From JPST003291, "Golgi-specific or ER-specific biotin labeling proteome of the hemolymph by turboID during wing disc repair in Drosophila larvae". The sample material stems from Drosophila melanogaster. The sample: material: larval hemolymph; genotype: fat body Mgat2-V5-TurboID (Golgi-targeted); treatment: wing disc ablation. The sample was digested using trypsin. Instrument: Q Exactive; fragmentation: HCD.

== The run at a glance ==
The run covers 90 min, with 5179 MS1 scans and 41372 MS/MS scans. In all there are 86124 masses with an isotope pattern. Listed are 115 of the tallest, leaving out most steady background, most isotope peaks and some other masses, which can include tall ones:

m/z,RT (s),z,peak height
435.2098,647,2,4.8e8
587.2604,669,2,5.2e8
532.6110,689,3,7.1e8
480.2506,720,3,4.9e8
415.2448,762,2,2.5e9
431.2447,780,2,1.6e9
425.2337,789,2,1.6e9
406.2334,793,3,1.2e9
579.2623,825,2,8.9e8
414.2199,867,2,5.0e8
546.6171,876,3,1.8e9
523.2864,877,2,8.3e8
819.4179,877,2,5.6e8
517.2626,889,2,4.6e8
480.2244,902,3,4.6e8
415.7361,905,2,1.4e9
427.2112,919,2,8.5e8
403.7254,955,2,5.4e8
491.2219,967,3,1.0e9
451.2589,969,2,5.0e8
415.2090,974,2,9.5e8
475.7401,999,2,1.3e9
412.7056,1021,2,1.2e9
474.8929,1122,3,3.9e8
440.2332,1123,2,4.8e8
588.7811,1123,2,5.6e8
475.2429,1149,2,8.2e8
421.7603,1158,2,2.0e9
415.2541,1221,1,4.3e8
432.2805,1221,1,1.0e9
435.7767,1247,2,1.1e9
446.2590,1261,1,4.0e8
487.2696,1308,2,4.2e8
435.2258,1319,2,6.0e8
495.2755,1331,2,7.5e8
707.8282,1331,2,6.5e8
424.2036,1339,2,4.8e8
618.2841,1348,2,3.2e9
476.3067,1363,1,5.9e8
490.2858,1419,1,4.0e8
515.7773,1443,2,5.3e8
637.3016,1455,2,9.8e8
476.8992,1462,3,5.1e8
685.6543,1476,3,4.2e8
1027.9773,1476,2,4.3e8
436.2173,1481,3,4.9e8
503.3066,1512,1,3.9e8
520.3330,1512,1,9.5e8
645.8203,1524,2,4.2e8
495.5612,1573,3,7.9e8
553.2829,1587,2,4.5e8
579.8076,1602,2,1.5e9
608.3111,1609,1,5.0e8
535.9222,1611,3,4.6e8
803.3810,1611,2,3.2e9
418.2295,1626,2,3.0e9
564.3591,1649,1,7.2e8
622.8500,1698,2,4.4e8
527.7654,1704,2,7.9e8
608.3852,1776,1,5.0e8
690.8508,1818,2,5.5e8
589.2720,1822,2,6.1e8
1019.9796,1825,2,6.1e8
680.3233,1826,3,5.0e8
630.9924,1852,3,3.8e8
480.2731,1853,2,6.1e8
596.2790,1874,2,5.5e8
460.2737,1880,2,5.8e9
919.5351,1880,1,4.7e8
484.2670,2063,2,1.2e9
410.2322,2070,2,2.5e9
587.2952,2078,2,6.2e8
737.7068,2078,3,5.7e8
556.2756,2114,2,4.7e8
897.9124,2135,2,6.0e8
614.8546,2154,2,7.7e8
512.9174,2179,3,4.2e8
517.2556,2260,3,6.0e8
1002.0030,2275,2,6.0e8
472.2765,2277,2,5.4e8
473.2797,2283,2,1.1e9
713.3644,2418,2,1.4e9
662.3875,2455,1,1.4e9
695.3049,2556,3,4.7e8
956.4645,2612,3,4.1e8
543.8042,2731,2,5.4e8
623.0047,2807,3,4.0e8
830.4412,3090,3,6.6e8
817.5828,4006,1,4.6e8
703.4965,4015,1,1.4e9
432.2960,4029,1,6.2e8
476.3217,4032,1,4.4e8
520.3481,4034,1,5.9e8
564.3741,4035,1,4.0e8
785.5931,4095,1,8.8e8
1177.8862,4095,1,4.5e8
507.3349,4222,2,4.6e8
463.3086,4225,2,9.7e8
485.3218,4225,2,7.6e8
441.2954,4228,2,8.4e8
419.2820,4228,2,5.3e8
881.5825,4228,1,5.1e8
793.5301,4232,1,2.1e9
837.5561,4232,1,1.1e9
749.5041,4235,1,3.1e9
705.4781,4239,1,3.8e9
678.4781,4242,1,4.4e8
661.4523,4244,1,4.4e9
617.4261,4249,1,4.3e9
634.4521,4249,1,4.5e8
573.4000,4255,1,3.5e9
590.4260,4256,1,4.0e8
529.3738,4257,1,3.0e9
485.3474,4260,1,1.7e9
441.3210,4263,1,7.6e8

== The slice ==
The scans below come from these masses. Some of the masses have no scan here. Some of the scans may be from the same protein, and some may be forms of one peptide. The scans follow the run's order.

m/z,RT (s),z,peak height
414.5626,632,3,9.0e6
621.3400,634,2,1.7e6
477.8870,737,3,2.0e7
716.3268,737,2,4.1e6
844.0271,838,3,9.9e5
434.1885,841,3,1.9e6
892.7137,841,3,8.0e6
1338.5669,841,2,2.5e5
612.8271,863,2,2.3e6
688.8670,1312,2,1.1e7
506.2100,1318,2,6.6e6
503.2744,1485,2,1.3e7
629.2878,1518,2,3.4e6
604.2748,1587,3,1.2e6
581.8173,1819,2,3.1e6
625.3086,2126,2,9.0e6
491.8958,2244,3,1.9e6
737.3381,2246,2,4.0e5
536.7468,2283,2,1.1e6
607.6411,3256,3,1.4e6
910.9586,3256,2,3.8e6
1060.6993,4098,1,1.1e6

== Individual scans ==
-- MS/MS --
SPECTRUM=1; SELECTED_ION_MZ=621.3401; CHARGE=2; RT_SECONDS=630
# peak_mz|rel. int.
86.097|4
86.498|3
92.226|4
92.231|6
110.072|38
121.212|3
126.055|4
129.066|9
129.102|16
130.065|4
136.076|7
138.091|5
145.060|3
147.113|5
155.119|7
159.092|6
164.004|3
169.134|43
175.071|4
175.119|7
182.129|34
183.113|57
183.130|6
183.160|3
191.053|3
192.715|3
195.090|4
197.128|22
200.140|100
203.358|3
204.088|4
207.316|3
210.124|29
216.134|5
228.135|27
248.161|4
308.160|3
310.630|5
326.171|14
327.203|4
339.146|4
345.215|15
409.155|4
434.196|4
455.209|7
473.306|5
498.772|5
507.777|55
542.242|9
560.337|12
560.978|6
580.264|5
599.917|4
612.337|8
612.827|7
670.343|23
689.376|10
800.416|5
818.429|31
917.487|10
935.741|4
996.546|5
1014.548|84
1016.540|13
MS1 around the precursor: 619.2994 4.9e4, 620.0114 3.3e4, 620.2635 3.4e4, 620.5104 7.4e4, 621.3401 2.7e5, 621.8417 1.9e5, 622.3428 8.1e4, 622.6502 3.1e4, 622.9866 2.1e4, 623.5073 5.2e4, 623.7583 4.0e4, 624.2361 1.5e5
Peak identities: 147.113 -> y1 +K, 248.161 -> y2 +T, 345.215 -> y3 +P, 473.306 -> y4 +K, 560.337 -> y5 +S, 689.376 -> y6 +E, 818.429 -> y7 +E, 917.487 -> y8 +V, 1014.548 -> y9 +P, 507.777 -> y9^2, 228.135 -> b2 +QV, 129.102 -> y1-H2O, 327.203 -> y3-H2O, 800.416 -> y7-H2O, 996.546 -> y9-H2O, 498.772 -> y9-H2O^2, 210.124 -> b2-H2O, 308.160 -> b3-NH3, 200.140 -> a2, 612.337 -> prec-H2O^2, 612.827 -> prec-NH3^2, 169.134 -> int VP-CO, 197.128 -> int VP, 216.134 -> int SK, 326.171 -> int PVE, 670.343 -> int PVEESK
Possible peptides:
1) QVPVEESKPTK, almost certain, 99%

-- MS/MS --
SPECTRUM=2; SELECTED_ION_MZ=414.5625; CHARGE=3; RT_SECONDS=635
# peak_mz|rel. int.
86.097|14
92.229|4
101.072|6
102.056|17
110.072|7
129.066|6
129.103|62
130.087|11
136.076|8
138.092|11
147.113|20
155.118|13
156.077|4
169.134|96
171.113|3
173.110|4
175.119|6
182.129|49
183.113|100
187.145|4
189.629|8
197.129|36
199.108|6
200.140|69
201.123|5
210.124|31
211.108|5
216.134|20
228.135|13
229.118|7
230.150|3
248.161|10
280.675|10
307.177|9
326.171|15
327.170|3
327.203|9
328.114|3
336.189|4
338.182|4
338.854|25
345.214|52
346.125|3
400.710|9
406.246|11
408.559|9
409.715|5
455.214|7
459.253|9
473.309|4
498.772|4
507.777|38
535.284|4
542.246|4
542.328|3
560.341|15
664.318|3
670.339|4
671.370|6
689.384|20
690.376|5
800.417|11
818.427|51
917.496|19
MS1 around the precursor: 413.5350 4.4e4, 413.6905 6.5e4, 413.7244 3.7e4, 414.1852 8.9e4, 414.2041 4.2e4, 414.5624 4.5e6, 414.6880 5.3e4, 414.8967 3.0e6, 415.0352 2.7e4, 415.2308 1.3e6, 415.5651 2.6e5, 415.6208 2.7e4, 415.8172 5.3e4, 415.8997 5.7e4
The same neutral mass as scan 1, in a different charge state and at about the same time. Shared peaks include scan 1's y2, y3, y4, y5, y6, y7, y8 and y9^2.
Peak identities: 147.113 -> y1 +K, 248.161 -> y2 +T, 345.214 -> y3 +P, 173.110 -> y3^2, 473.309 -> y4 +K, 560.341 -> y5 +S, 280.675 -> y5^2, 689.384 -> y6 +E, 818.427 -> y7 +E, 409.715 -> y7^2, 917.496 -> y8 +V, 459.253 -> y8^2, 507.777 -> y9^2 +P, 338.854 -> y9^3, 228.135 -> b2 +QV, 129.103 -> y1-H2O, 130.087 -> y1-NH3, 230.150 -> y2-H2O, 327.203 -> y3-H2O, 542.328 -> y5-H2O, 671.370 -> y6-H2O, 336.189 -> y6-H2O^2, 800.417 -> y7-H2O, 400.710 -> y7-H2O^2, 498.772 -> y9-H2O^2, 210.124 -> b2-H2O, 211.108 -> b2-NH3, 307.177 -> b3-H2O, 406.246 -> b4-H2O, 535.284 -> b5-H2O, 101.072 -> a1, 200.140 -> a2, 408.559 -> prec-H2O^3, 169.134 -> int VP-CO, 171.113 -> int PT-CO, 197.129 -> int VP, 199.108 -> int PT, 201.123 -> int VE-CO, 216.134 -> int SK, 229.118 -> int VE, 326.171 -> int PVE, 328.114 -> int EES-H2O, 346.125 -> int EES, 455.214 -> int PVEE, 542.246 -> int PVEES, 670.339 -> int PVEESK, 102.056 -> immonium E
Possible peptides:
1) QVPVEESKPTK, almost certain, 99%

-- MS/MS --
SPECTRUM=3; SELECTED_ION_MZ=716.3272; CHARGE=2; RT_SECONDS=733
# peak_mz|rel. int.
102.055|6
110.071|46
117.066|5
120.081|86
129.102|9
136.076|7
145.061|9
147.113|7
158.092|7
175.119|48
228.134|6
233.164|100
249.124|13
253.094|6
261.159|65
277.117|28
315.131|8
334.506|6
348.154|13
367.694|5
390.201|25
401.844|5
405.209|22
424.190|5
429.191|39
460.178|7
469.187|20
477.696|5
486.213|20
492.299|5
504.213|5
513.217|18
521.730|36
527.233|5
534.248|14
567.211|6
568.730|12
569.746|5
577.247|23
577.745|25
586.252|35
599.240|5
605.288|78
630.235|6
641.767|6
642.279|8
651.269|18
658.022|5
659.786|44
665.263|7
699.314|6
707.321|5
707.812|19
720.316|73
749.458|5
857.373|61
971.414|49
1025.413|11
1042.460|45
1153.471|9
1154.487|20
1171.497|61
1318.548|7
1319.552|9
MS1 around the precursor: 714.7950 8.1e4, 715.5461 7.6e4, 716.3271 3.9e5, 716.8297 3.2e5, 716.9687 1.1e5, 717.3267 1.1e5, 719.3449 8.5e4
Peak identities: 175.119 -> y1 +R, 405.209 -> y3 +TE, 534.248 -> y4 +E, 605.288 -> y5 +A, 720.316 -> y6 +D, 857.373 -> y7 +H, 429.191 -> y7^2, 971.414 -> y8 +N, 486.213 -> y8^2, 1042.460 -> y9 +A, 521.730 -> y9^2, 1171.497 -> y10 +E, 586.252 -> y10^2, 659.786 -> y11^2 +F, 261.159 -> b2 +IF, 390.201 -> b3 +E, 158.092 -> y1-NH3, 477.696 -> y8-NH3^2, 513.217 -> y9-NH3^2, 577.247 -> y10-H2O^2, 651.269 -> y11-NH3^2, 233.164 -> a2, 707.321 -> prec-H2O^2, 707.812 -> prec-NH3^2, 249.124 -> int FE-CO, 253.094 -> int HD, 277.117 -> int FE, 315.131 -> int EAN, 348.154 -> int FEA, 102.055 -> immonium E, 110.071 -> immonium H, 120.081 -> immonium F, 577.745 -> y10-H2O^2 13C
Possible peptides:
1) IFEANHDAETER, almost certain, 99%

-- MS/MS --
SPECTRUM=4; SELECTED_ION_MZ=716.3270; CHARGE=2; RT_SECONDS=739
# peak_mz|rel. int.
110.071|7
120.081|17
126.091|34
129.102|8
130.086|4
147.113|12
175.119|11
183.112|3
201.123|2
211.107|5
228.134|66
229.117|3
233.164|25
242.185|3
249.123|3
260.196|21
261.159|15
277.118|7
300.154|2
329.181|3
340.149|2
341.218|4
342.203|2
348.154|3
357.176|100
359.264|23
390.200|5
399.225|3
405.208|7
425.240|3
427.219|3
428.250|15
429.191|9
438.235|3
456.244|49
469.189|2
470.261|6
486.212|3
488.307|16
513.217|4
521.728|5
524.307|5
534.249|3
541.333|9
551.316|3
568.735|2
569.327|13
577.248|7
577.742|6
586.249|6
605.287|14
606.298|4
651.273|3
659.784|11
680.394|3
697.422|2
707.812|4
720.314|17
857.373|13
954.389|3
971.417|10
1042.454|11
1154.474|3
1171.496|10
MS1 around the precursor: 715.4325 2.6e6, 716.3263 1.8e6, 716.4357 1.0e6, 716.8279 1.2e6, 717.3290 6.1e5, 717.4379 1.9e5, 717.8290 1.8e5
Same precursor as scan 3 and at about the same time. Recurring here: that scan's y7^2, y8, y8^2, y9, y9^2, y10, y10^2 and y11^2.
Peak identities: 175.119 -> y1 +R, 405.208 -> y3 +TE, 534.249 -> y4 +E, 605.287 -> y5 +A, 720.314 -> y6 +D, 857.373 -> y7 +H, 429.191 -> y7^2, 971.417 -> y8 +N, 486.212 -> y8^2, 1042.454 -> y9 +A, 521.728 -> y9^2, 1171.496 -> y10 +E, 586.249 -> y10^2, 659.784 -> y11^2 +F, 261.159 -> b2 +IF, 390.200 -> b3 +E, 954.389 -> y8-NH3, 513.217 -> y9-NH3^2, 1154.474 -> y10-NH3, 577.248 -> y10-H2O^2, 577.742 -> y10-NH3^2, 651.273 -> y11-NH3^2, 233.164 -> a2, 707.812 -> prec-NH3^2, 348.154 -> int FEA, 110.071 -> immonium H, 120.081 -> immonium F
Possible peptides:
1) IFEANHDAETER, almost certain, 99%

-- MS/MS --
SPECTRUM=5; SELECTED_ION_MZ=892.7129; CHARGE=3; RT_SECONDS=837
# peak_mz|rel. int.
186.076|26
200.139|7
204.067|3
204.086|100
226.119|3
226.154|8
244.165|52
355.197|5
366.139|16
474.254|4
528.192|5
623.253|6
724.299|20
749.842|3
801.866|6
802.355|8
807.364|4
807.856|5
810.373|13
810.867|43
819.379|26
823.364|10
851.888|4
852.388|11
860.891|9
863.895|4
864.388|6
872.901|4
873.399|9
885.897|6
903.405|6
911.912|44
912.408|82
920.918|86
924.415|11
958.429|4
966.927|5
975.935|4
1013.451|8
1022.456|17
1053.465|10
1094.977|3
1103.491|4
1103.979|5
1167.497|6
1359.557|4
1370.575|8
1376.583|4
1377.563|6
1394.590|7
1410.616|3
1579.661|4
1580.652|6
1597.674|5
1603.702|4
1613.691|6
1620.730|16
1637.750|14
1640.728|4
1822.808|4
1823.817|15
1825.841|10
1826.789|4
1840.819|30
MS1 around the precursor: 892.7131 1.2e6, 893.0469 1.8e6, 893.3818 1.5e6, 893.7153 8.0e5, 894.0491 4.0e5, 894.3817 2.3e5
Peak identities: 244.165 -> y2 +PK, 474.254 -> y4 +TE, 623.253 -> y5 +C[+45.9877], 724.299 -> y6 +T, 823.364 -> y7 +V, 924.415 -> y8 +T, 1053.465 -> y9 +E, 1167.497 -> y10 +N, 1410.616 -> y12 +DK, 1394.590 -> b12, 226.154 -> y2-H2O, 355.197 -> y3-H2O, 1376.583 -> b12-H2O, 1377.563 -> b12-NH3, 200.139 -> a2, 186.076 -> oxonium HexNAc-H2O, 204.086 -> oxonium HexNAc, 366.139 -> oxonium HexHexNAc, 528.192 -> oxonium Hex2HexNAc, 819.379 -> Y0^2, 920.918 -> Y1^2, 1022.456 -> Y2^2, 1103.491 -> Y3^2, 1637.750 -> Y0, 1840.819 -> Y1
Possible peptides:
1) QVDKNETVTC[Methylthio]TEPK, glycosylated (about 1038 Da of glycan, composition uncertain), highly likely, 90%

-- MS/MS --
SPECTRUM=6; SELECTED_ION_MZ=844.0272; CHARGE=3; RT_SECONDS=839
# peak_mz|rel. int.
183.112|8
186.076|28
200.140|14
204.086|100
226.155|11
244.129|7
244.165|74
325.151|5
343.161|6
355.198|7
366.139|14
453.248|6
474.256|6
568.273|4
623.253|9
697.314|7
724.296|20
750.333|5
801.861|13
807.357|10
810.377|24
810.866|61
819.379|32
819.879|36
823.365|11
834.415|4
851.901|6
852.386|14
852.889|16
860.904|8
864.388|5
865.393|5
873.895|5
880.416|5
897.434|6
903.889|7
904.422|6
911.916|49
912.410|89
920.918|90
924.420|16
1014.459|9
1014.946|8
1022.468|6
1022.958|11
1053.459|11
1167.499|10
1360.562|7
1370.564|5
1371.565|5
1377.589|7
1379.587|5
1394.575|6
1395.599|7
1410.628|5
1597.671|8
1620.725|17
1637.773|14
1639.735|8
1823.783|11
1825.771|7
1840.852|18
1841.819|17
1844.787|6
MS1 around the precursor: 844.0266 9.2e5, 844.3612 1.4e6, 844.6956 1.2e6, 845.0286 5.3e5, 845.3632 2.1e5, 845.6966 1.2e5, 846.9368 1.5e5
Peak identities: 244.165 -> y2 +PK, 474.256 -> y4 +TE, 623.253 -> y5 +C[+45.9877], 724.296 -> y6 +T, 823.365 -> y7 +V, 924.420 -> y8 +T, 1053.459 -> y9 +E, 1167.499 -> y10 +N, 1410.628 -> y12 +DK, 343.161 -> b3 +QVD, 1394.575 -> b12, 226.155 -> y2-H2O, 355.198 -> y3-H2O, 325.151 -> b3-H2O, 453.248 -> b4-H2O, 568.273 -> b5-NH3, 697.314 -> b6-NH3, 897.434 -> b8-NH3, 200.140 -> a2, 186.076 -> oxonium HexNAc-H2O, 204.086 -> oxonium HexNAc, 366.139 -> oxonium HexHexNAc, 819.379 -> Y0^2, 920.918 -> Y1^2, 1022.468 -> Y2^2, 1637.773 -> Y0, 1840.852 -> Y1, 244.129 -> int DK, 819.879 -> Y0^2 13C
Possible peptides:
1) QVDKN[+892.3172]ETVTC[+45.9877]TEPK, highly likely, 90%

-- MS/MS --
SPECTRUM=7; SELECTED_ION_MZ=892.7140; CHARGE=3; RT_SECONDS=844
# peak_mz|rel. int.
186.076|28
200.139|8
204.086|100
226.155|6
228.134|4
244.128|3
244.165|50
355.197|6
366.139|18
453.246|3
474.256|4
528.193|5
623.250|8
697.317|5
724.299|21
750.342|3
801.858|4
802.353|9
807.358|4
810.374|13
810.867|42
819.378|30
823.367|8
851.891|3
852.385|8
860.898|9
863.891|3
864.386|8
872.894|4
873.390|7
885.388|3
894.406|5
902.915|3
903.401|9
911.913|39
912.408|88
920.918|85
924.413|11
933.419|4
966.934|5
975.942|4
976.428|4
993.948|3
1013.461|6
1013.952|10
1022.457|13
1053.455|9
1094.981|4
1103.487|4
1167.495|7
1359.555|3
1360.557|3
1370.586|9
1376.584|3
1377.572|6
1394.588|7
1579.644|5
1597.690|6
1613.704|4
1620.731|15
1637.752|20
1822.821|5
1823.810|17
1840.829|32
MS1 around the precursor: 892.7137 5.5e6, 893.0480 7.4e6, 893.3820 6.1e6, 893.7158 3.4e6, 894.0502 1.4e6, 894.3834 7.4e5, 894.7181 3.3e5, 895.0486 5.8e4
Peak identities: 244.165 -> y2 +PK, 474.256 -> y4 +TE, 623.250 -> y5 +C[+45.9877], 724.299 -> y6 +T, 823.367 -> y7 +V, 924.413 -> y8 +T, 1053.455 -> y9 +E, 1167.495 -> y10 +N, 228.134 -> b2 +QV, 1394.588 -> b12, 226.155 -> y2-H2O, 355.197 -> y3-H2O, 453.246 -> b4-H2O, 697.317 -> b6-NH3, 1376.584 -> b12-H2O, 1377.572 -> b12-NH3, 200.139 -> a2, 186.076 -> oxonium HexNAc-H2O, 204.086 -> oxonium HexNAc, 366.139 -> oxonium HexHexNAc, 528.193 -> oxonium Hex2HexNAc, 819.378 -> Y0^2, 920.918 -> Y1^2, 993.948 -> Y1+Fuc^2, 1022.457 -> Y2^2, 1103.487 -> Y3^2, 1637.752 -> Y0, 1840.829 -> Y1, 244.128 -> int DK
Possible peptides:
1) QVDKN[+1038.3751]ETVTC[+45.9877]TEPK, highly likely, 90%

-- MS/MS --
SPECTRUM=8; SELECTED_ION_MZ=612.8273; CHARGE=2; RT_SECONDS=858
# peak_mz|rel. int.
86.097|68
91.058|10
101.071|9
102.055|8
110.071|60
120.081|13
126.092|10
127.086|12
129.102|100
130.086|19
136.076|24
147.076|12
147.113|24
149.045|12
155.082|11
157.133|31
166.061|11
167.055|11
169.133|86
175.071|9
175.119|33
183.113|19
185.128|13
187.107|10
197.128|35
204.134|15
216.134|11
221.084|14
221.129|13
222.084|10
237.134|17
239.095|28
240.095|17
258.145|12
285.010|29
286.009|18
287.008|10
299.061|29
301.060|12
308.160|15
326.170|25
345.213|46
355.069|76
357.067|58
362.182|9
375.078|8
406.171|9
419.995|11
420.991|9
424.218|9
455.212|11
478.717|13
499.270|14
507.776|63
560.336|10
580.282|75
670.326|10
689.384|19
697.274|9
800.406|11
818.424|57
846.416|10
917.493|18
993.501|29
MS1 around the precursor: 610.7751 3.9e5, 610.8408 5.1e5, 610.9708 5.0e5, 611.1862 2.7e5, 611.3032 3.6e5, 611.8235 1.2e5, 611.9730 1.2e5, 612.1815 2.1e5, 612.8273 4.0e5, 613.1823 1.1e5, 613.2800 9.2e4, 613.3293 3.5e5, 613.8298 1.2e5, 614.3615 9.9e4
Relative to scan 1, this peptide measures about 17.03 Da lighter. Recurring here: that scan's y1, y3, y5, y6, y7, y8 and y9^2.
Peak identities: 147.113 -> y1 +K, 345.213 -> y3 +PT, 560.336 -> y5 +SK, 689.384 -> y6 +E, 818.424 -> y7 +E, 917.493 -> y8 +V, 507.776 -> y9^2 +P, 308.160 -> b3 +[Gln->pyro-Glu]-QVP, 129.102 -> y1-H2O, 130.086 -> y1-NH3, 800.406 -> y7-H2O, 183.113 -> a2, 326.170 -> int PVE, 455.212 -> int PVEE, 101.071 -> immonium Q, 102.055 -> immonium E
Possible peptides:
1) [Gln->pyro-Glu]-QVPVEESKPTK, almost certain, 99%

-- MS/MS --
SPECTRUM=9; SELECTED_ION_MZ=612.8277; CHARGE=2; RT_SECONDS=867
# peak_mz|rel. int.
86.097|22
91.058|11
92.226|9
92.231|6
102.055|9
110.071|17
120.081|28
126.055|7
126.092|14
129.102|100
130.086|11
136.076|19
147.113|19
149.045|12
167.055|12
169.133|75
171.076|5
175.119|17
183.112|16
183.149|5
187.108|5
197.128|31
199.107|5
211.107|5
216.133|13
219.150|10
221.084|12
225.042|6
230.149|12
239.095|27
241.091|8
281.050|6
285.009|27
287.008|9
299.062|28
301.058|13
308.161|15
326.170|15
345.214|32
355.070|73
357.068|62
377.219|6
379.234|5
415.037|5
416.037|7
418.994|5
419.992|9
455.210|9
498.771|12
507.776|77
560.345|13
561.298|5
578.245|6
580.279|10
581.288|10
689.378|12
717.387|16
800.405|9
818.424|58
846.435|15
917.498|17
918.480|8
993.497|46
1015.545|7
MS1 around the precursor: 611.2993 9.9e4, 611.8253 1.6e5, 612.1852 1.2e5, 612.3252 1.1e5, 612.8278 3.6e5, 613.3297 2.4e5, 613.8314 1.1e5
The same precursor as scan 8 and at about the same time. Recurring here: that scan's b3, y1, y3, y5, y6, y7, y8 and y9^2.
Peak identities: 147.113 -> y1 +K, 345.214 -> y3 +PT, 560.345 -> y5 +SK, 689.378 -> y6 +E, 818.424 -> y7 +E, 917.498 -> y8 +V, 507.776 -> y9^2 +P, 211.107 -> b2 +[Gln->pyro-Glu]-QV, 308.161 -> b3 +P, 129.102 -> y1-H2O, 130.086 -> y1-NH3, 230.149 -> y2-H2O, 800.405 -> y7-H2O, 498.771 -> y9-H2O^2, 183.112 -> a2, 326.170 -> int PVE, 102.055 -> immonium E
Possible peptides:
1) [Gln->pyro-Glu]-QVPVEESKPTK, almost certain, 99%

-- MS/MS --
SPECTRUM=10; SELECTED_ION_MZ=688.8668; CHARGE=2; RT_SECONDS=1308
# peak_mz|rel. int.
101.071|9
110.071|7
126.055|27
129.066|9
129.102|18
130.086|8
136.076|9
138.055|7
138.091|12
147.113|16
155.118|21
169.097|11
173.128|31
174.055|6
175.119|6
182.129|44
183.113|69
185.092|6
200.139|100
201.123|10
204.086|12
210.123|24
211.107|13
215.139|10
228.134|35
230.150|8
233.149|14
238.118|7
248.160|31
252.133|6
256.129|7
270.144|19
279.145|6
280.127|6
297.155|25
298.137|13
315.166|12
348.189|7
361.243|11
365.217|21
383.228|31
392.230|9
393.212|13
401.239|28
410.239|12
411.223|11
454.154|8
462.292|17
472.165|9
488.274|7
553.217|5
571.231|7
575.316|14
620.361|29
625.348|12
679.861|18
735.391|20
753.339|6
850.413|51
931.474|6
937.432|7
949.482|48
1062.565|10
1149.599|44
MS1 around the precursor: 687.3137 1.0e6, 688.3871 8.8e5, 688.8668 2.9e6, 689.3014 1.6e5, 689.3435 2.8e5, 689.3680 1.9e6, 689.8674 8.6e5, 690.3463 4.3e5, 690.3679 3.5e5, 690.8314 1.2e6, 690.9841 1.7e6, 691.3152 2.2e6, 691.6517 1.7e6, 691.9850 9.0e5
Peak identities: 147.113 -> y1 +K, 248.160 -> y2 +T, 361.243 -> y3 +I, 462.292 -> y4 +T, 620.361 -> y6 +GT, 735.391 -> y7 +D, 850.413 -> y8 +D, 949.482 -> y9 +V, 1062.565 -> y10 +I, 1149.599 -> y11 +S, 228.134 -> b2 +QV, 315.166 -> b3 +S, 129.102 -> y1-H2O, 130.086 -> y1-NH3, 230.150 -> y2-H2O, 931.474 -> y9-H2O, 210.123 -> b2-H2O, 211.107 -> b2-NH3, 297.155 -> b3-H2O, 298.137 -> b3-NH3, 410.239 -> b4-H2O, 411.223 -> b4-NH3, 101.071 -> a1, 200.139 -> a2, 679.861 -> prec-H2O^2, 173.128 -> int SI-CO, 183.113 -> int SI-H2O, 201.123 -> int SI, 215.139 -> int TI
Possible peptides:
1) QVSIVDDGTTITK, almost certain, 99%

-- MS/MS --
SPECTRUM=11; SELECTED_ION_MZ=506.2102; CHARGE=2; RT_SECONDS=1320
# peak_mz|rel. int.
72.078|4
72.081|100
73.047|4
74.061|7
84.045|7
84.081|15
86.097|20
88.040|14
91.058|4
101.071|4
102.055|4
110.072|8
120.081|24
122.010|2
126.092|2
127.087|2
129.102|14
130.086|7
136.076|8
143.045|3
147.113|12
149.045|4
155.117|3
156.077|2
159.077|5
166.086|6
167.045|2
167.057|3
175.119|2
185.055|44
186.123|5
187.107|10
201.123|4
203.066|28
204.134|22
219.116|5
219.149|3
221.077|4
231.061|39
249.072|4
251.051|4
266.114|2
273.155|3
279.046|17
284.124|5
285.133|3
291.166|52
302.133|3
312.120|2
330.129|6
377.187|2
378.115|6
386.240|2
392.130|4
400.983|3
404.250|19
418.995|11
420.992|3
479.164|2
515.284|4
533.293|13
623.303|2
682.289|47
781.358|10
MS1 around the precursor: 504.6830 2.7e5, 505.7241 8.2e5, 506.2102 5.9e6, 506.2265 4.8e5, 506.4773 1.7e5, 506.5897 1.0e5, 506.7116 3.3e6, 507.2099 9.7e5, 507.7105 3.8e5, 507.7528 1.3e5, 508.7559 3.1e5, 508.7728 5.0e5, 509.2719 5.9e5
Peak identities: 147.113 -> y1 +K, 204.134 -> y2 +G, 291.166 -> y3 +S, 404.250 -> y4 +I, 533.293 -> y5 +E, 682.289 -> y6 +C[+45.9877], 781.358 -> y7 +V, 231.061 -> b2 +DD, 330.129 -> b3 +V, 129.102 -> y1-H2O, 130.086 -> y1-NH3, 186.123 -> y2-H2O, 187.107 -> y2-NH3, 273.155 -> y3-H2O, 386.240 -> y4-H2O, 515.284 -> y5-H2O, 312.120 -> b3-H2O, 88.040 -> a1, 203.066 -> a2, 302.133 -> a3, 201.123 -> int IS, 221.077 -> int VC[+45.9877]-CO, 249.072 -> int VC[+45.9877], 251.051 -> int C[+45.9877]E-CO, 279.046 -> int C[+45.9877]E, 378.115 -> int VC[+45.9877]E, 392.130 -> int C[+45.9877]EI, 479.164 -> int C[+45.9877]EIS, 72.081 -> immonium V, 84.045 -> immonium E-H2O, 84.081 -> immonium K-NH3, 86.097 -> immonium L/I, 102.055 -> immonium E
Possible peptides:
1) DDVC[+45.9877]EISGK, highly likely, 90%

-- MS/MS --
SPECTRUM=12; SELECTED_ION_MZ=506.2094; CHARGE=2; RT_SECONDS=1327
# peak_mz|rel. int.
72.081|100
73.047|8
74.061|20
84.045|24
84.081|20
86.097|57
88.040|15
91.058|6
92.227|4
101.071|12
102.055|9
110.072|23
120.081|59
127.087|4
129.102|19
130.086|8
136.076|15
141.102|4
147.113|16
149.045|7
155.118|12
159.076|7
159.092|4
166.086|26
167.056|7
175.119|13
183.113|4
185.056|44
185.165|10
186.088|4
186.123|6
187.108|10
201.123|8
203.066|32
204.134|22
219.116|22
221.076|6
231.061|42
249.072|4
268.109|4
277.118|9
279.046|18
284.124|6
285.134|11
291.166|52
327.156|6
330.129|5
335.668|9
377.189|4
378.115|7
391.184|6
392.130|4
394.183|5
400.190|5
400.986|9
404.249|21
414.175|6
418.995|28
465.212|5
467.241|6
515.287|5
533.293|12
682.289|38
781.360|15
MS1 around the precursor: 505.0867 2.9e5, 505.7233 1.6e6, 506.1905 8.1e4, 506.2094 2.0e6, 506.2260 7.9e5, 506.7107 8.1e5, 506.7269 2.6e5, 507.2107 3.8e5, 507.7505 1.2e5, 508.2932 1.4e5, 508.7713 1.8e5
The same precursor as scan 11 and at about the same time. Recurring here: scan 11's b3, y1, y2, y3, y4, y5, y6 and y7.
Peak identities: 147.113 -> y1 +K, 204.134 -> y2 +G, 291.166 -> y3 +S, 404.249 -> y4 +I, 533.293 -> y5 +E, 682.289 -> y6 +C[+45.9877], 781.360 -> y7 +V, 391.184 -> y7^2, 231.061 -> b2 +DD, 330.129 -> b3 +V, 129.102 -> y1-H2O, 130.086 -> y1-NH3, 186.123 -> y2-H2O, 187.108 -> y2-NH3, 515.287 -> y5-H2O, 88.040 -> a1, 203.066 -> a2, 183.113 -> int IS-H2O, 201.123 -> int IS, 221.076 -> int VC[+45.9877]-CO, 249.072 -> int VC[+45.9877], 279.046 -> int C[+45.9877]E, 378.115 -> int VC[+45.9877]E, 392.130 -> int C[+45.9877]EI, 72.081 -> immonium V, 84.045 -> immonium E-H2O, 84.081 -> immonium K-NH3, 86.097 -> immonium L/I, 102.055 -> immonium E
Possible peptides:
1) DDVC[+45.9877]EISGK, highly likely, 90%

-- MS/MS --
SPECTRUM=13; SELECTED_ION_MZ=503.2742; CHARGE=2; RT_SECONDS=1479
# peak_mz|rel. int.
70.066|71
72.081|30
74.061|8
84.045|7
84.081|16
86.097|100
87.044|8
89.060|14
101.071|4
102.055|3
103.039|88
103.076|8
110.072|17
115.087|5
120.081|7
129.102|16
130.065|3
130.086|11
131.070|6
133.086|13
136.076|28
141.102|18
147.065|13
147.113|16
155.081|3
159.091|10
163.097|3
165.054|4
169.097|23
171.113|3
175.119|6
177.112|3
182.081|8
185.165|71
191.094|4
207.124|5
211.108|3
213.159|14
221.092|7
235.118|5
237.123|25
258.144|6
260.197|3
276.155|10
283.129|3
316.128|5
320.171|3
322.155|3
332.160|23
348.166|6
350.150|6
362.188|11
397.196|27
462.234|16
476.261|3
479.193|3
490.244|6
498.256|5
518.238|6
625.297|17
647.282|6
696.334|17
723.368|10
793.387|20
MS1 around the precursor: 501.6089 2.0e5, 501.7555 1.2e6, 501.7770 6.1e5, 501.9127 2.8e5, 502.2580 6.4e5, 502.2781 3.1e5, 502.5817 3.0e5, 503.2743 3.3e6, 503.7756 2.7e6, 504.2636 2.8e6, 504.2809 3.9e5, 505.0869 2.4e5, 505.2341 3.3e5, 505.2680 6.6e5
Peak identities: 147.113 -> y1 +K, 276.155 -> y2 +E, 462.234 -> y3 +W, 625.297 -> y4 +Y, 696.334 -> y5 +A, 793.387 -> y6 +P, 397.196 -> y6^2, 213.159 -> b2 +IV, 129.102 -> y1-H2O, 130.086 -> y1-NH3, 258.144 -> y2-H2O, 185.165 -> a2, 141.102 -> int PA-CO, 169.097 -> int PA, 316.128 -> int WE, 322.155 -> int YW-CO, 332.160 -> int PAY, 350.150 -> int YW, 479.193 -> int YWE, 518.238 -> int PAYW, 647.282 -> int PAYWE, 70.066 -> immonium P, 72.081 -> immonium V, 84.045 -> immonium E-H2O, 84.081 -> immonium K-NH3, 86.097 -> immonium L/I, 102.055 -> immonium E, 136.076 -> immonium Y, 159.091 -> immonium W
Possible peptides:
1) IVPAYWEK, almost certain, 99%

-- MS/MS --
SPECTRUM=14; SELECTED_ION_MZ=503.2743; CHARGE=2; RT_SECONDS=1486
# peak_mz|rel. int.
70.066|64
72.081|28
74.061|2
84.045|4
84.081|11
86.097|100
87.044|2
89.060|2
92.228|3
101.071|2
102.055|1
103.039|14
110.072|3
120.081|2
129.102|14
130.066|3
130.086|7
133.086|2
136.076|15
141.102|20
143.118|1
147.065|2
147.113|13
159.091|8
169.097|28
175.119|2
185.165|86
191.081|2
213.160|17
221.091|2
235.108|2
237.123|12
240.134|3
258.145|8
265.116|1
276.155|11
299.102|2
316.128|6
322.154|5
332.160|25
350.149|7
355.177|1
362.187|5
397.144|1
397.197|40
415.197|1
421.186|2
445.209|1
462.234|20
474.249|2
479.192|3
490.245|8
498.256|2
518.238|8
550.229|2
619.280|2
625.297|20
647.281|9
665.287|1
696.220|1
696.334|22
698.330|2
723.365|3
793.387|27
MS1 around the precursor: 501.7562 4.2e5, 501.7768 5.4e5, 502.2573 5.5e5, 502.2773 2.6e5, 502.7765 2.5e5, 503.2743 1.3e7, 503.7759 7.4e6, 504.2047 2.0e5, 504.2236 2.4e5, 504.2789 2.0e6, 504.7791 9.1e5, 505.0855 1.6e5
The same precursor as scan 13 and at about the same time. The peaks in common include that scan's b2, y1, y2, y3, y4, y5, y6 and y6^2.
Peak identities: 147.113 -> y1 +K, 276.155 -> y2 +E, 462.234 -> y3 +W, 625.297 -> y4 +Y, 696.334 -> y5 +A, 793.387 -> y6 +P, 397.197 -> y6^2, 213.160 -> b2 +IV, 129.102 -> y1-H2O, 130.086 -> y1-NH3, 258.145 -> y2-H2O, 445.209 -> y3-NH3, 185.165 -> a2, 141.102 -> int PA-CO, 169.097 -> int PA, 235.108 -> int AY, 316.128 -> int WE, 322.154 -> int YW-CO, 332.160 -> int PAY, 350.149 -> int YW, 421.186 -> int AYW, 479.192 -> int YWE, 518.238 -> int PAYW, 550.229 -> int AYWE, 647.281 -> int PAYWE, 70.066 -> immonium P, 72.081 -> immonium V, 84.045 -> immonium E-H2O, 84.081 -> immonium K-NH3, 86.097 -> immonium L/I, 102.055 -> immonium E, 136.076 -> immonium Y, 159.091 -> immonium W
Possible peptides:
1) IVPAYWEK, almost certain, 99%

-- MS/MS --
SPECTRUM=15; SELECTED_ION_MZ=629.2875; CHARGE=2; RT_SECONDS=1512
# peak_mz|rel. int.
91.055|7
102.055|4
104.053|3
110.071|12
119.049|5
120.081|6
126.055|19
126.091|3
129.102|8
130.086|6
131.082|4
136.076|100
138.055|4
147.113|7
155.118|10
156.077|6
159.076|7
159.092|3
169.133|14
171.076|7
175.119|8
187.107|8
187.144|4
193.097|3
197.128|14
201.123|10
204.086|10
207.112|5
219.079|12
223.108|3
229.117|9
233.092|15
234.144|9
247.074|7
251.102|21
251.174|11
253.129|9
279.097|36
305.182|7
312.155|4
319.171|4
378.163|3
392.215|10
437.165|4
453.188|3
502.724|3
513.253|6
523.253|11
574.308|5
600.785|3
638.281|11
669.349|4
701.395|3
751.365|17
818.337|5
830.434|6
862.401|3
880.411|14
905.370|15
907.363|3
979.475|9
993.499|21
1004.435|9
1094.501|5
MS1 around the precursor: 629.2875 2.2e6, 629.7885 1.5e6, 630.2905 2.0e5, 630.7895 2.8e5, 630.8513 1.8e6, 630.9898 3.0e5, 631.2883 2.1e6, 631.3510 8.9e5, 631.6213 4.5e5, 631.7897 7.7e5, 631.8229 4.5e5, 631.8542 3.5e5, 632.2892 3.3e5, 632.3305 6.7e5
Peak identities: 147.113 -> y1 +K, 234.144 -> y2 +S, 305.182 -> y3 +A, 392.215 -> y4 +S, 523.253 -> y5 +M, 638.281 -> y6 +D, 751.365 -> y7 +L, 880.411 -> y8 +E, 979.475 -> y9 +V, 1094.501 -> y10 +D, 279.097 -> b2 +YD, 378.163 -> b3 +V, 129.102 -> y1-H2O, 130.086 -> y1-NH3, 862.401 -> y8-H2O, 251.102 -> a2, 131.082 -> int SA-CO, 159.076 -> int SA, 201.123 -> int VE-CO, 219.079 -> int MS, 229.117 -> int VE, 247.074 -> int DM, 102.055 -> immonium E, 104.053 -> immonium M, 136.076 -> immonium Y
Possible peptides:
1) YDVELDMSASK, almost certain, 99%

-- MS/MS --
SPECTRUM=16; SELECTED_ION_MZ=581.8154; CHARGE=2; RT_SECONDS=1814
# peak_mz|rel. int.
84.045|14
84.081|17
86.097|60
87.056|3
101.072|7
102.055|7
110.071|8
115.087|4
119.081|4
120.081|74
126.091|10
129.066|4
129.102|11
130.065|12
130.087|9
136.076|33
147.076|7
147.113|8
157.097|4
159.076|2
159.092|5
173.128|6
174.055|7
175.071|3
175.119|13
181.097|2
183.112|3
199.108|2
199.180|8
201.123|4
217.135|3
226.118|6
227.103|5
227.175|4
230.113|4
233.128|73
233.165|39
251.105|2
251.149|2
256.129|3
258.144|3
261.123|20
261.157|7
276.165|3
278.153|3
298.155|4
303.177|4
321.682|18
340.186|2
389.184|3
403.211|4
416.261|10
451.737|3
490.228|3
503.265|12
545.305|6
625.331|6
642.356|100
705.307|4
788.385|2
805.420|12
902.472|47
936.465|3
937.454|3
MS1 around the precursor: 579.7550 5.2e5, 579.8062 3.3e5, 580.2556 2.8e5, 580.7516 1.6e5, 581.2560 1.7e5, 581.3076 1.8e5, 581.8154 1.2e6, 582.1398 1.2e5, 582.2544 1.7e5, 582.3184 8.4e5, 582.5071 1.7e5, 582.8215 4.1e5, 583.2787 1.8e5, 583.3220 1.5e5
Peak identities: 175.119 -> y1 +R, 303.177 -> y2 +Q, 416.261 -> y3 +I, 545.305 -> y4 +E, 642.356 -> y5 +P, 321.682 -> y5^2, 805.420 -> y6 +Y, 403.211 -> y6^2, 902.472 -> y7 +P, 451.737 -> y7^2, 261.157 -> b2 +FL, 625.331 -> y5-NH3, 788.385 -> y6-NH3, 503.265 -> b4-H2O, 233.165 -> a2, 199.108 -> int PE-CO, 227.103 -> int PE, 233.128 -> int PY-CO, 261.123 -> int PY, 340.186 -> int PEI, 84.045 -> immonium E-H2O, 86.097 -> immonium L/I, 101.072 -> immonium Q, 102.055 -> immonium E, 120.081 -> immonium F, 136.076 -> immonium Y
Possible peptides:
1) FLPYPEIQR, almost certain, 99%

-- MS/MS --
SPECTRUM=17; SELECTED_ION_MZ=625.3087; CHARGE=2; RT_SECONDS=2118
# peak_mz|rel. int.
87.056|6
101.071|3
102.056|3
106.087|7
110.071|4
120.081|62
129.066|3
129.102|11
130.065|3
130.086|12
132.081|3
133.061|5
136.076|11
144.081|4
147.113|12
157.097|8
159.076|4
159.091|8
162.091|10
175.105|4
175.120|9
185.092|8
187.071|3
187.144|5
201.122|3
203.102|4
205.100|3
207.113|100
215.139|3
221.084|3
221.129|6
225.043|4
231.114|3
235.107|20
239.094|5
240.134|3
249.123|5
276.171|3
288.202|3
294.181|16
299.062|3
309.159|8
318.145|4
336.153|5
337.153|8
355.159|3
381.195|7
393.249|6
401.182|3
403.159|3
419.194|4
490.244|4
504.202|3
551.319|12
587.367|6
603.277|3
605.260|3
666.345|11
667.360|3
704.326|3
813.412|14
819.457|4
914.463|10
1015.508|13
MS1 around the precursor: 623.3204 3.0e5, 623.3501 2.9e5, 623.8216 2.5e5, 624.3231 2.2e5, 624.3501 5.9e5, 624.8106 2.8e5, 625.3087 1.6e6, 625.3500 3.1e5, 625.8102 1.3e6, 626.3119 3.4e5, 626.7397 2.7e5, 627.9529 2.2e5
Peak identities: 147.113 -> y1 +K, 294.181 -> y2 +F, 393.249 -> y3 +V, 551.319 -> y5 +GT, 666.345 -> y6 +D, 813.412 -> y7 +F, 914.463 -> y8 +T, 1015.508 -> y9 +T, 235.107 -> b2 +SF, 336.153 -> b3 +T, 129.102 -> y1-H2O, 130.086 -> y1-NH3, 276.171 -> y2-H2O, 318.145 -> b3-H2O, 419.194 -> b4-H2O, 207.113 -> a2, 159.076 -> int GT, 185.092 -> int TT-H2O, 201.122 -> int TV, 203.102 -> int TT, 221.129 -> int FT-CO, 231.114 -> int FT-H2O, 249.123 -> int FT, 120.081 -> immonium F
Possible peptides:
1) SFTTFDGTVFK, almost certain, 99%

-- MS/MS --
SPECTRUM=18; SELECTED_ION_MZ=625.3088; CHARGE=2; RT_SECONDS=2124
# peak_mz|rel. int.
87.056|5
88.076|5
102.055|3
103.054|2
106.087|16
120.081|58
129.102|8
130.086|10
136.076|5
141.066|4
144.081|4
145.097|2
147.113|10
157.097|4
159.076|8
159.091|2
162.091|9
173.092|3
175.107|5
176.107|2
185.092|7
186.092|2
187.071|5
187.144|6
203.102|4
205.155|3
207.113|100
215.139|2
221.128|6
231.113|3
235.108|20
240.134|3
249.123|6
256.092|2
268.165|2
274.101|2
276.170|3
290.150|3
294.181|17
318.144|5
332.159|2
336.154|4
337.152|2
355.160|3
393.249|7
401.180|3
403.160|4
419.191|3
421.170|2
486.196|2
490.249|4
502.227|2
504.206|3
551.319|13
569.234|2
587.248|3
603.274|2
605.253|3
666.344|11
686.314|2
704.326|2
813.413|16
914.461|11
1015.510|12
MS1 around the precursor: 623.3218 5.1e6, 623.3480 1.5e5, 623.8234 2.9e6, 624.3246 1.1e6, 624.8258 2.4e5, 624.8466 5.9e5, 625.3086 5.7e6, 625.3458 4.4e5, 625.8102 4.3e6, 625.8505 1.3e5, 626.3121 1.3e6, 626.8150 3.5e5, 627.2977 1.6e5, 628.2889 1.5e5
The same precursor as scan 17 and at about the same time. The peaks in common include that scan's y1, y2, y3, y5, y6, y7, y8 and y9.
Peak identities: 147.113 -> y1 +K, 294.181 -> y2 +F, 393.249 -> y3 +V, 551.319 -> y5 +GT, 666.344 -> y6 +D, 813.413 -> y7 +F, 914.461 -> y8 +T, 1015.510 -> y9 +T, 235.108 -> b2 +SF, 336.154 -> b3 +T, 129.102 -> y1-H2O, 130.086 -> y1-NH3, 276.170 -> y2-H2O, 318.144 -> b3-H2O, 419.191 -> b4-H2O, 207.113 -> a2, 141.066 -> int GT-H2O, 159.076 -> int GT, 175.107 -> int TT-CO, 185.092 -> int TT-H2O, 203.102 -> int TT, 221.128 -> int FT-CO, 231.113 -> int FT-H2O, 249.123 -> int FT, 256.092 -> int DGT-H2O, 274.101 -> int DGT, 421.170 -> int TFDG, 120.081 -> immonium F
Possible peptides:
1) SFTTFDGTVFK, almost certain, 99%

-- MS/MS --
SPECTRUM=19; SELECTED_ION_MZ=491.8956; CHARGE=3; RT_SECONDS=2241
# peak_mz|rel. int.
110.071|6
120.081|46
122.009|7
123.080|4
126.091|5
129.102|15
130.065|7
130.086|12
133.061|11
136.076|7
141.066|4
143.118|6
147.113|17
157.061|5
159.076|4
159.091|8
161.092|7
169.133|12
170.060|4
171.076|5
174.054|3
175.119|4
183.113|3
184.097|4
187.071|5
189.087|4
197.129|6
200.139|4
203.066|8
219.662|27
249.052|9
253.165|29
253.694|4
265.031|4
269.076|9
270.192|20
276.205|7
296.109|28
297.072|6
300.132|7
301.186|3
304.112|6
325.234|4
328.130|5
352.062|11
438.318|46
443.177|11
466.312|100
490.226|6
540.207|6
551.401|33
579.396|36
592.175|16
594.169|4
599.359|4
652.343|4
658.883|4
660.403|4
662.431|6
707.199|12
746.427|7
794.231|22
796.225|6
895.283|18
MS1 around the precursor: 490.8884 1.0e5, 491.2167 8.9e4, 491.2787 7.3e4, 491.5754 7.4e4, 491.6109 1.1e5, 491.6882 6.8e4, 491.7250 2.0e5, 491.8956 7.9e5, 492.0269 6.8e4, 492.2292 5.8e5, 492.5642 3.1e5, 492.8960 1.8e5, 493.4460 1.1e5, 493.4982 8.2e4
Peak identities: 147.113 -> y1 +K, 296.109 -> y2 +C[+45.9877], 443.177 -> y3 +F, 592.175 -> y4 +C[+45.9877], 707.199 -> y5 +D, 794.231 -> y6 +S, 895.283 -> y7 +T, 270.192 -> b2 +LR, 466.312 -> b4 +PV, 579.396 -> b5 +I, 129.102 -> y1-H2O, 130.086 -> y1-NH3, 253.165 -> b2-NH3, 175.119 -> b3-H2O^2, 662.431 -> b6-H2O, 438.318 -> a4, 551.401 -> a5, 161.092 -> int TS-CO, 169.133 -> int PV-CO, 171.076 -> int TS-H2O, 189.087 -> int TS, 197.129 -> int PV, 203.066 -> int SD, 265.031 -> int DC[+45.9877], 269.076 -> int C[+45.9877]F-CO, 297.072 -> int C[+45.9877]F, 304.112 -> int TSD, 352.062 -> int SDC[+45.9877], 120.081 -> immonium F
Possible peptides:
1) LRPVITSDC[+45.9877]FC[+45.9877]K, highly likely, 90%

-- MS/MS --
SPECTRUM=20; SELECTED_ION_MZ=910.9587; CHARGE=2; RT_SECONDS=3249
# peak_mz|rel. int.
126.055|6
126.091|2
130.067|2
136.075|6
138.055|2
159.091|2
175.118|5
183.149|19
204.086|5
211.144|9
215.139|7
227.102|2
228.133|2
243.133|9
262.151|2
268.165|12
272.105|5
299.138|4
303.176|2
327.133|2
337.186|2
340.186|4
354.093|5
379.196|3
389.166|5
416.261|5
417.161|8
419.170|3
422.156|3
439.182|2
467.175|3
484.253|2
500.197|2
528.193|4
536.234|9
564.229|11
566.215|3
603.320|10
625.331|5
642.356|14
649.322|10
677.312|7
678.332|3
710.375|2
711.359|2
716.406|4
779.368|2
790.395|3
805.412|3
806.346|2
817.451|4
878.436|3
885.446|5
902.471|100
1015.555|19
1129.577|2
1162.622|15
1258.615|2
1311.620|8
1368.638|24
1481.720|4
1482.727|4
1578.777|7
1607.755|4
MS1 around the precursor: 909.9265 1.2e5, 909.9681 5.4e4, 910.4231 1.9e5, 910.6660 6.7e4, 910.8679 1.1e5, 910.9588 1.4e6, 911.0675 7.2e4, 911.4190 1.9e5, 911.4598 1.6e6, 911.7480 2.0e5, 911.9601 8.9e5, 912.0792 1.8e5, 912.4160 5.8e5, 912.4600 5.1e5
Relative to scan 16, this peptide measures about 658.29 Da heavier. The peaks in common include scan 16's y1, y2, y3, y5, y6 and y7.
Peak identities: 175.118 -> y1 +R, 303.176 -> y2 +Q, 416.261 -> y3 +I, 642.356 -> y5 +PE, 805.412 -> y6 +Y, 902.471 -> y7 +P, 1015.555 -> y8 +L, 1162.622 -> y9 +F, 1311.620 -> y10 +C[+45.9877], 1368.638 -> y11 +G, 1481.720 -> y12 +L, 1578.777 -> y13 +P, 243.133 -> b2 +IE, 340.186 -> b3 +P, 625.331 -> y5-NH3, 885.446 -> y7-NH3, 215.139 -> a2, 183.149 -> int PL-CO, 211.144 -> int PL, 227.102 -> int EP, 268.165 -> int PLG, 354.093 -> int GC[+45.9877]F, 417.161 -> int PLGC[+45.9877], 467.175 -> int LGC[+45.9877]F, 564.229 -> int PLGC[+45.9877]F, 677.312 -> int PLGC[+45.9877]FL, 136.075 -> immonium Y, 1482.727 -> y12 13C
Possible peptides:
1) IEPLGC[+45.9877]FLPYPEIQR, highly likely, 90%

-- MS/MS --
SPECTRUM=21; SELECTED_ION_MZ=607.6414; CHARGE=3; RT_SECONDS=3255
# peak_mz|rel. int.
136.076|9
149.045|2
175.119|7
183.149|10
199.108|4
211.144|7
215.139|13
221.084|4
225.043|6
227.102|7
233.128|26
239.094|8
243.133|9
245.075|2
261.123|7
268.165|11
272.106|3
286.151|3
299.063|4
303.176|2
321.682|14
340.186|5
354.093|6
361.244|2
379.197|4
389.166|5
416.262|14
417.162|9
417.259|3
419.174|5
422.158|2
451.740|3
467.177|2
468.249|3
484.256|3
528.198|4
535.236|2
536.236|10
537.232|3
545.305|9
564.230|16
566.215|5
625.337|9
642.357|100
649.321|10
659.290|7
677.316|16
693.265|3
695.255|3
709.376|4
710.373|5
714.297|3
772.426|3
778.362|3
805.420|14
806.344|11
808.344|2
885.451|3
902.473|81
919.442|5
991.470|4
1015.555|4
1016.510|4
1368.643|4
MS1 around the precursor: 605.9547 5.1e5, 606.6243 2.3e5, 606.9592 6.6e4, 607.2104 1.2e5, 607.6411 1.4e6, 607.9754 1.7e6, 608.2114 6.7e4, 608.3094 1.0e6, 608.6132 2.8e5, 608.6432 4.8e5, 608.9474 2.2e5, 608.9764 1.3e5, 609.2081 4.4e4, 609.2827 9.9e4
The same neutral mass as scan 20, at another charge and at about the same time. Shared peaks include scan 20's y1, y2, y3, y5, y6, y7, y8 and y11.
Peak identities: 175.119 -> y1 +R, 303.176 -> y2 +Q, 416.262 -> y3 +I, 545.305 -> y4 +E, 642.357 -> y5 +P, 321.682 -> y5^2, 805.420 -> y6 +Y, 902.473 -> y7 +P, 451.740 -> y7^2, 1015.555 -> y8 +L, 1368.643 -> y11 +GC[+45.9877]F, 243.133 -> b2 +IE, 340.186 -> b3 +P, 659.290 -> b6 +LGC[+45.9877], 919.442 -> b8 +FL, 286.151 -> y2-NH3, 885.451 -> y7-NH3, 215.139 -> a2, 183.149 -> int PL-CO, 199.108 -> int EP-CO, 211.144 -> int PL, 227.102 -> int EP, 233.128 -> int PY-CO, 261.123 -> int PY, 268.165 -> int PLG, 354.093 -> int GC[+45.9877]F, 417.162 -> int PLGC[+45.9877], 467.177 -> int LGC[+45.9877]F, 468.249 -> int PEIQ, 564.230 -> int PLGC[+45.9877]F, 677.316 -> int PLGC[+45.9877]FL, 136.076 -> immonium Y
Possible peptides:
1) IEPLGC[+45.9877]FLPYPEIQR, highly likely, 90%

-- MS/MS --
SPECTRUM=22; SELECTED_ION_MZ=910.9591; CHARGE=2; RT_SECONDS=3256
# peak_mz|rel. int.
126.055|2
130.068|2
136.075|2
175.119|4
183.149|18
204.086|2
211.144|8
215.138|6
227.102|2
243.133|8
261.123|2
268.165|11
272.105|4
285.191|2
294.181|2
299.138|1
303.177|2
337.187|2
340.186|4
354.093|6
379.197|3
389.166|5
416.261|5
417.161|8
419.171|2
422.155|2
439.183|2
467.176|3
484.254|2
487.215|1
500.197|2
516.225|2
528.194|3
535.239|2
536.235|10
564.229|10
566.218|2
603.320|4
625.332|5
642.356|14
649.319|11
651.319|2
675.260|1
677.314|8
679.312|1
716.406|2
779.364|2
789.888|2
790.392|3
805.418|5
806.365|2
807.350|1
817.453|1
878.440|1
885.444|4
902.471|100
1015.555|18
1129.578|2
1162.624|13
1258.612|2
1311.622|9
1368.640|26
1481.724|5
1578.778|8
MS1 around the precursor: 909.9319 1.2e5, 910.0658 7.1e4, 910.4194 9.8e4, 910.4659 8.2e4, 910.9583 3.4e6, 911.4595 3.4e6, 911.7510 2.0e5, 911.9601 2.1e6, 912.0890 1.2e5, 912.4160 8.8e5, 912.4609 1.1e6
The same precursor as scan 20 and at about the same time. Shared peaks include scan 20's y6, y7, y8, y9, y10, y11, y12 and y13.
Peak identities: 175.119 -> y1 +R, 303.177 -> y2 +Q, 416.261 -> y3 +I, 642.356 -> y5 +PE, 805.418 -> y6 +Y, 902.471 -> y7 +P, 1015.555 -> y8 +L, 1162.624 -> y9 +F, 1311.622 -> y10 +C[+45.9877], 1368.640 -> y11 +G, 1481.724 -> y12 +L, 1578.778 -> y13 +P, 789.888 -> y13^2, 243.133 -> b2 +IE, 340.186 -> b3 +P, 625.332 -> y5-NH3, 885.444 -> y7-NH3, 215.138 -> a2, 183.149 -> int PL-CO, 211.144 -> int PL, 227.102 -> int EP, 261.123 -> int PY, 268.165 -> int PLG, 354.093 -> int GC[+45.9877]F, 417.161 -> int PLGC[+45.9877], 467.176 -> int LGC[+45.9877]F, 487.215 -> int PYPE, 564.229 -> int PLGC[+45.9877]F, 677.314 -> int PLGC[+45.9877]FL, 136.075 -> immonium Y, 790.392 -> y13^2 13C
Possible peptides:
1) IEPLGC[+45.9877]FLPYPEIQR, highly likely, 90%

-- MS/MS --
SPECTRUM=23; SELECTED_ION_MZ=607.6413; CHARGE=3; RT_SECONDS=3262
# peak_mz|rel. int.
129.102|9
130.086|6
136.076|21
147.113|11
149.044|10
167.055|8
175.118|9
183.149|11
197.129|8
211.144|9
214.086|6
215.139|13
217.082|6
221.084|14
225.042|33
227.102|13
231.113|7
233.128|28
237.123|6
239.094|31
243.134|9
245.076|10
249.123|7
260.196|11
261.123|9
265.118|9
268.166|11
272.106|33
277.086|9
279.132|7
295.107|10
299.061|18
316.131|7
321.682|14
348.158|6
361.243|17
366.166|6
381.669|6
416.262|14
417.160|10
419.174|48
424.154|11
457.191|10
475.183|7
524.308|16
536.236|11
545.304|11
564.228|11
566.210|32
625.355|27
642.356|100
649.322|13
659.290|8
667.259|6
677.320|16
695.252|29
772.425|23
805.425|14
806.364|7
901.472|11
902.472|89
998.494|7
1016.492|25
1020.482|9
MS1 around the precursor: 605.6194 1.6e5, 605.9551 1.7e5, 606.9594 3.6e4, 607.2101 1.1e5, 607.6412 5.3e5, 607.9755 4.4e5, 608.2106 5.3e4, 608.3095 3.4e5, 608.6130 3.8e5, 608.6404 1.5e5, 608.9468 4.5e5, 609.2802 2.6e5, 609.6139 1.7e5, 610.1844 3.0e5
The same precursor as scan 21 and at about the same time. The peaks in common include that scan's b6, y1, y3, y4, y5, y5^2, y6 and y7.
Peak identities: 175.118 -> y1 +R, 416.262 -> y3 +IQ, 545.304 -> y4 +E, 642.356 -> y5 +P, 321.682 -> y5^2, 805.425 -> y6 +Y, 902.472 -> y7 +P, 243.134 -> b2 +IE, 659.290 -> b6, 806.364 -> b7 +F, 1016.492 -> b9 +LP, 215.139 -> a2, 268.166 -> int PLG, 417.160 -> int PLGC[+45.9877], 564.228 -> int PLGC[+45.9877]F, 136.076 -> immonium Y
Possible peptides:
1) IEPLGC[+45.9877]FLPYPEIQR, highly likely, 90%

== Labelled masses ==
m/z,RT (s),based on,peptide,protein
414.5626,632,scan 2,QVPVEESKPTK,Hml
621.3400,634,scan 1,QVPVEESKPTK,Hml
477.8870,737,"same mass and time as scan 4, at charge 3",IFEANHDAETER,Hml
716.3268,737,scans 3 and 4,IFEANHDAETER,Hml
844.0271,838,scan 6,QVDKN[+892.3172]ETVTC[+45.9877]TEPK,Hml
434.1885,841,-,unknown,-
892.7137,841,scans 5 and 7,"QVDKNETVTC[Methylthio]TEPK with an N-glycan of about 1038 Da, composition not settled",Hml
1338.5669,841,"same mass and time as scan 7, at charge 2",QVDKN[+1038.3751]ETVTC[+45.9877]TEPK,Hml
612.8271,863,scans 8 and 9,[Gln->pyro-Glu]-QVPVEESKPTK,Hml
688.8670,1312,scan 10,QVSIVDDGTTITK,Hml
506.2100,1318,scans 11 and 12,DDVC[+45.9877]EISGK,Hml
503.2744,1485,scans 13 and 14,IVPAYWEK,Hml
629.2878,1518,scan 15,YDVELDMSASK,Hml
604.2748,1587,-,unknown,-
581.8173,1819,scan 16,FLPYPEIQR,Hml
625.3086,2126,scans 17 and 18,SFTTFDGTVFK,Hml
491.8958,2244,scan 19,LRPVITSDC[+45.9877]FC[+45.9877]K,Hml
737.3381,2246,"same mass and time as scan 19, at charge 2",LRPVITSDC[+45.9877]FC[+45.9877]K,Hml
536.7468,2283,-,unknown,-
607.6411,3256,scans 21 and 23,IEPLGC[+45.9877]FLPYPEIQR,Hml
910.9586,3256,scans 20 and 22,IEPLGC[+45.9877]FLPYPEIQR,Hml
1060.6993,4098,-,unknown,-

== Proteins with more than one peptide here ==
- Scans 1, 2, 3, 4, 5, 6, 7, 8, 9, 10, 11, 12, 13, 14, 15, 16, 17, 18, 19, 20, 21, 22 and 23: 11 peptides of Hemolectin, isoform A (Hml, Q9VU94). These scans cover residues 2360-2371, 2386-2393, 2399-2424, 2505-2516, 2606-2618, 2656-2669, 2674-2684 and 2700-2719 of its 3843 residues.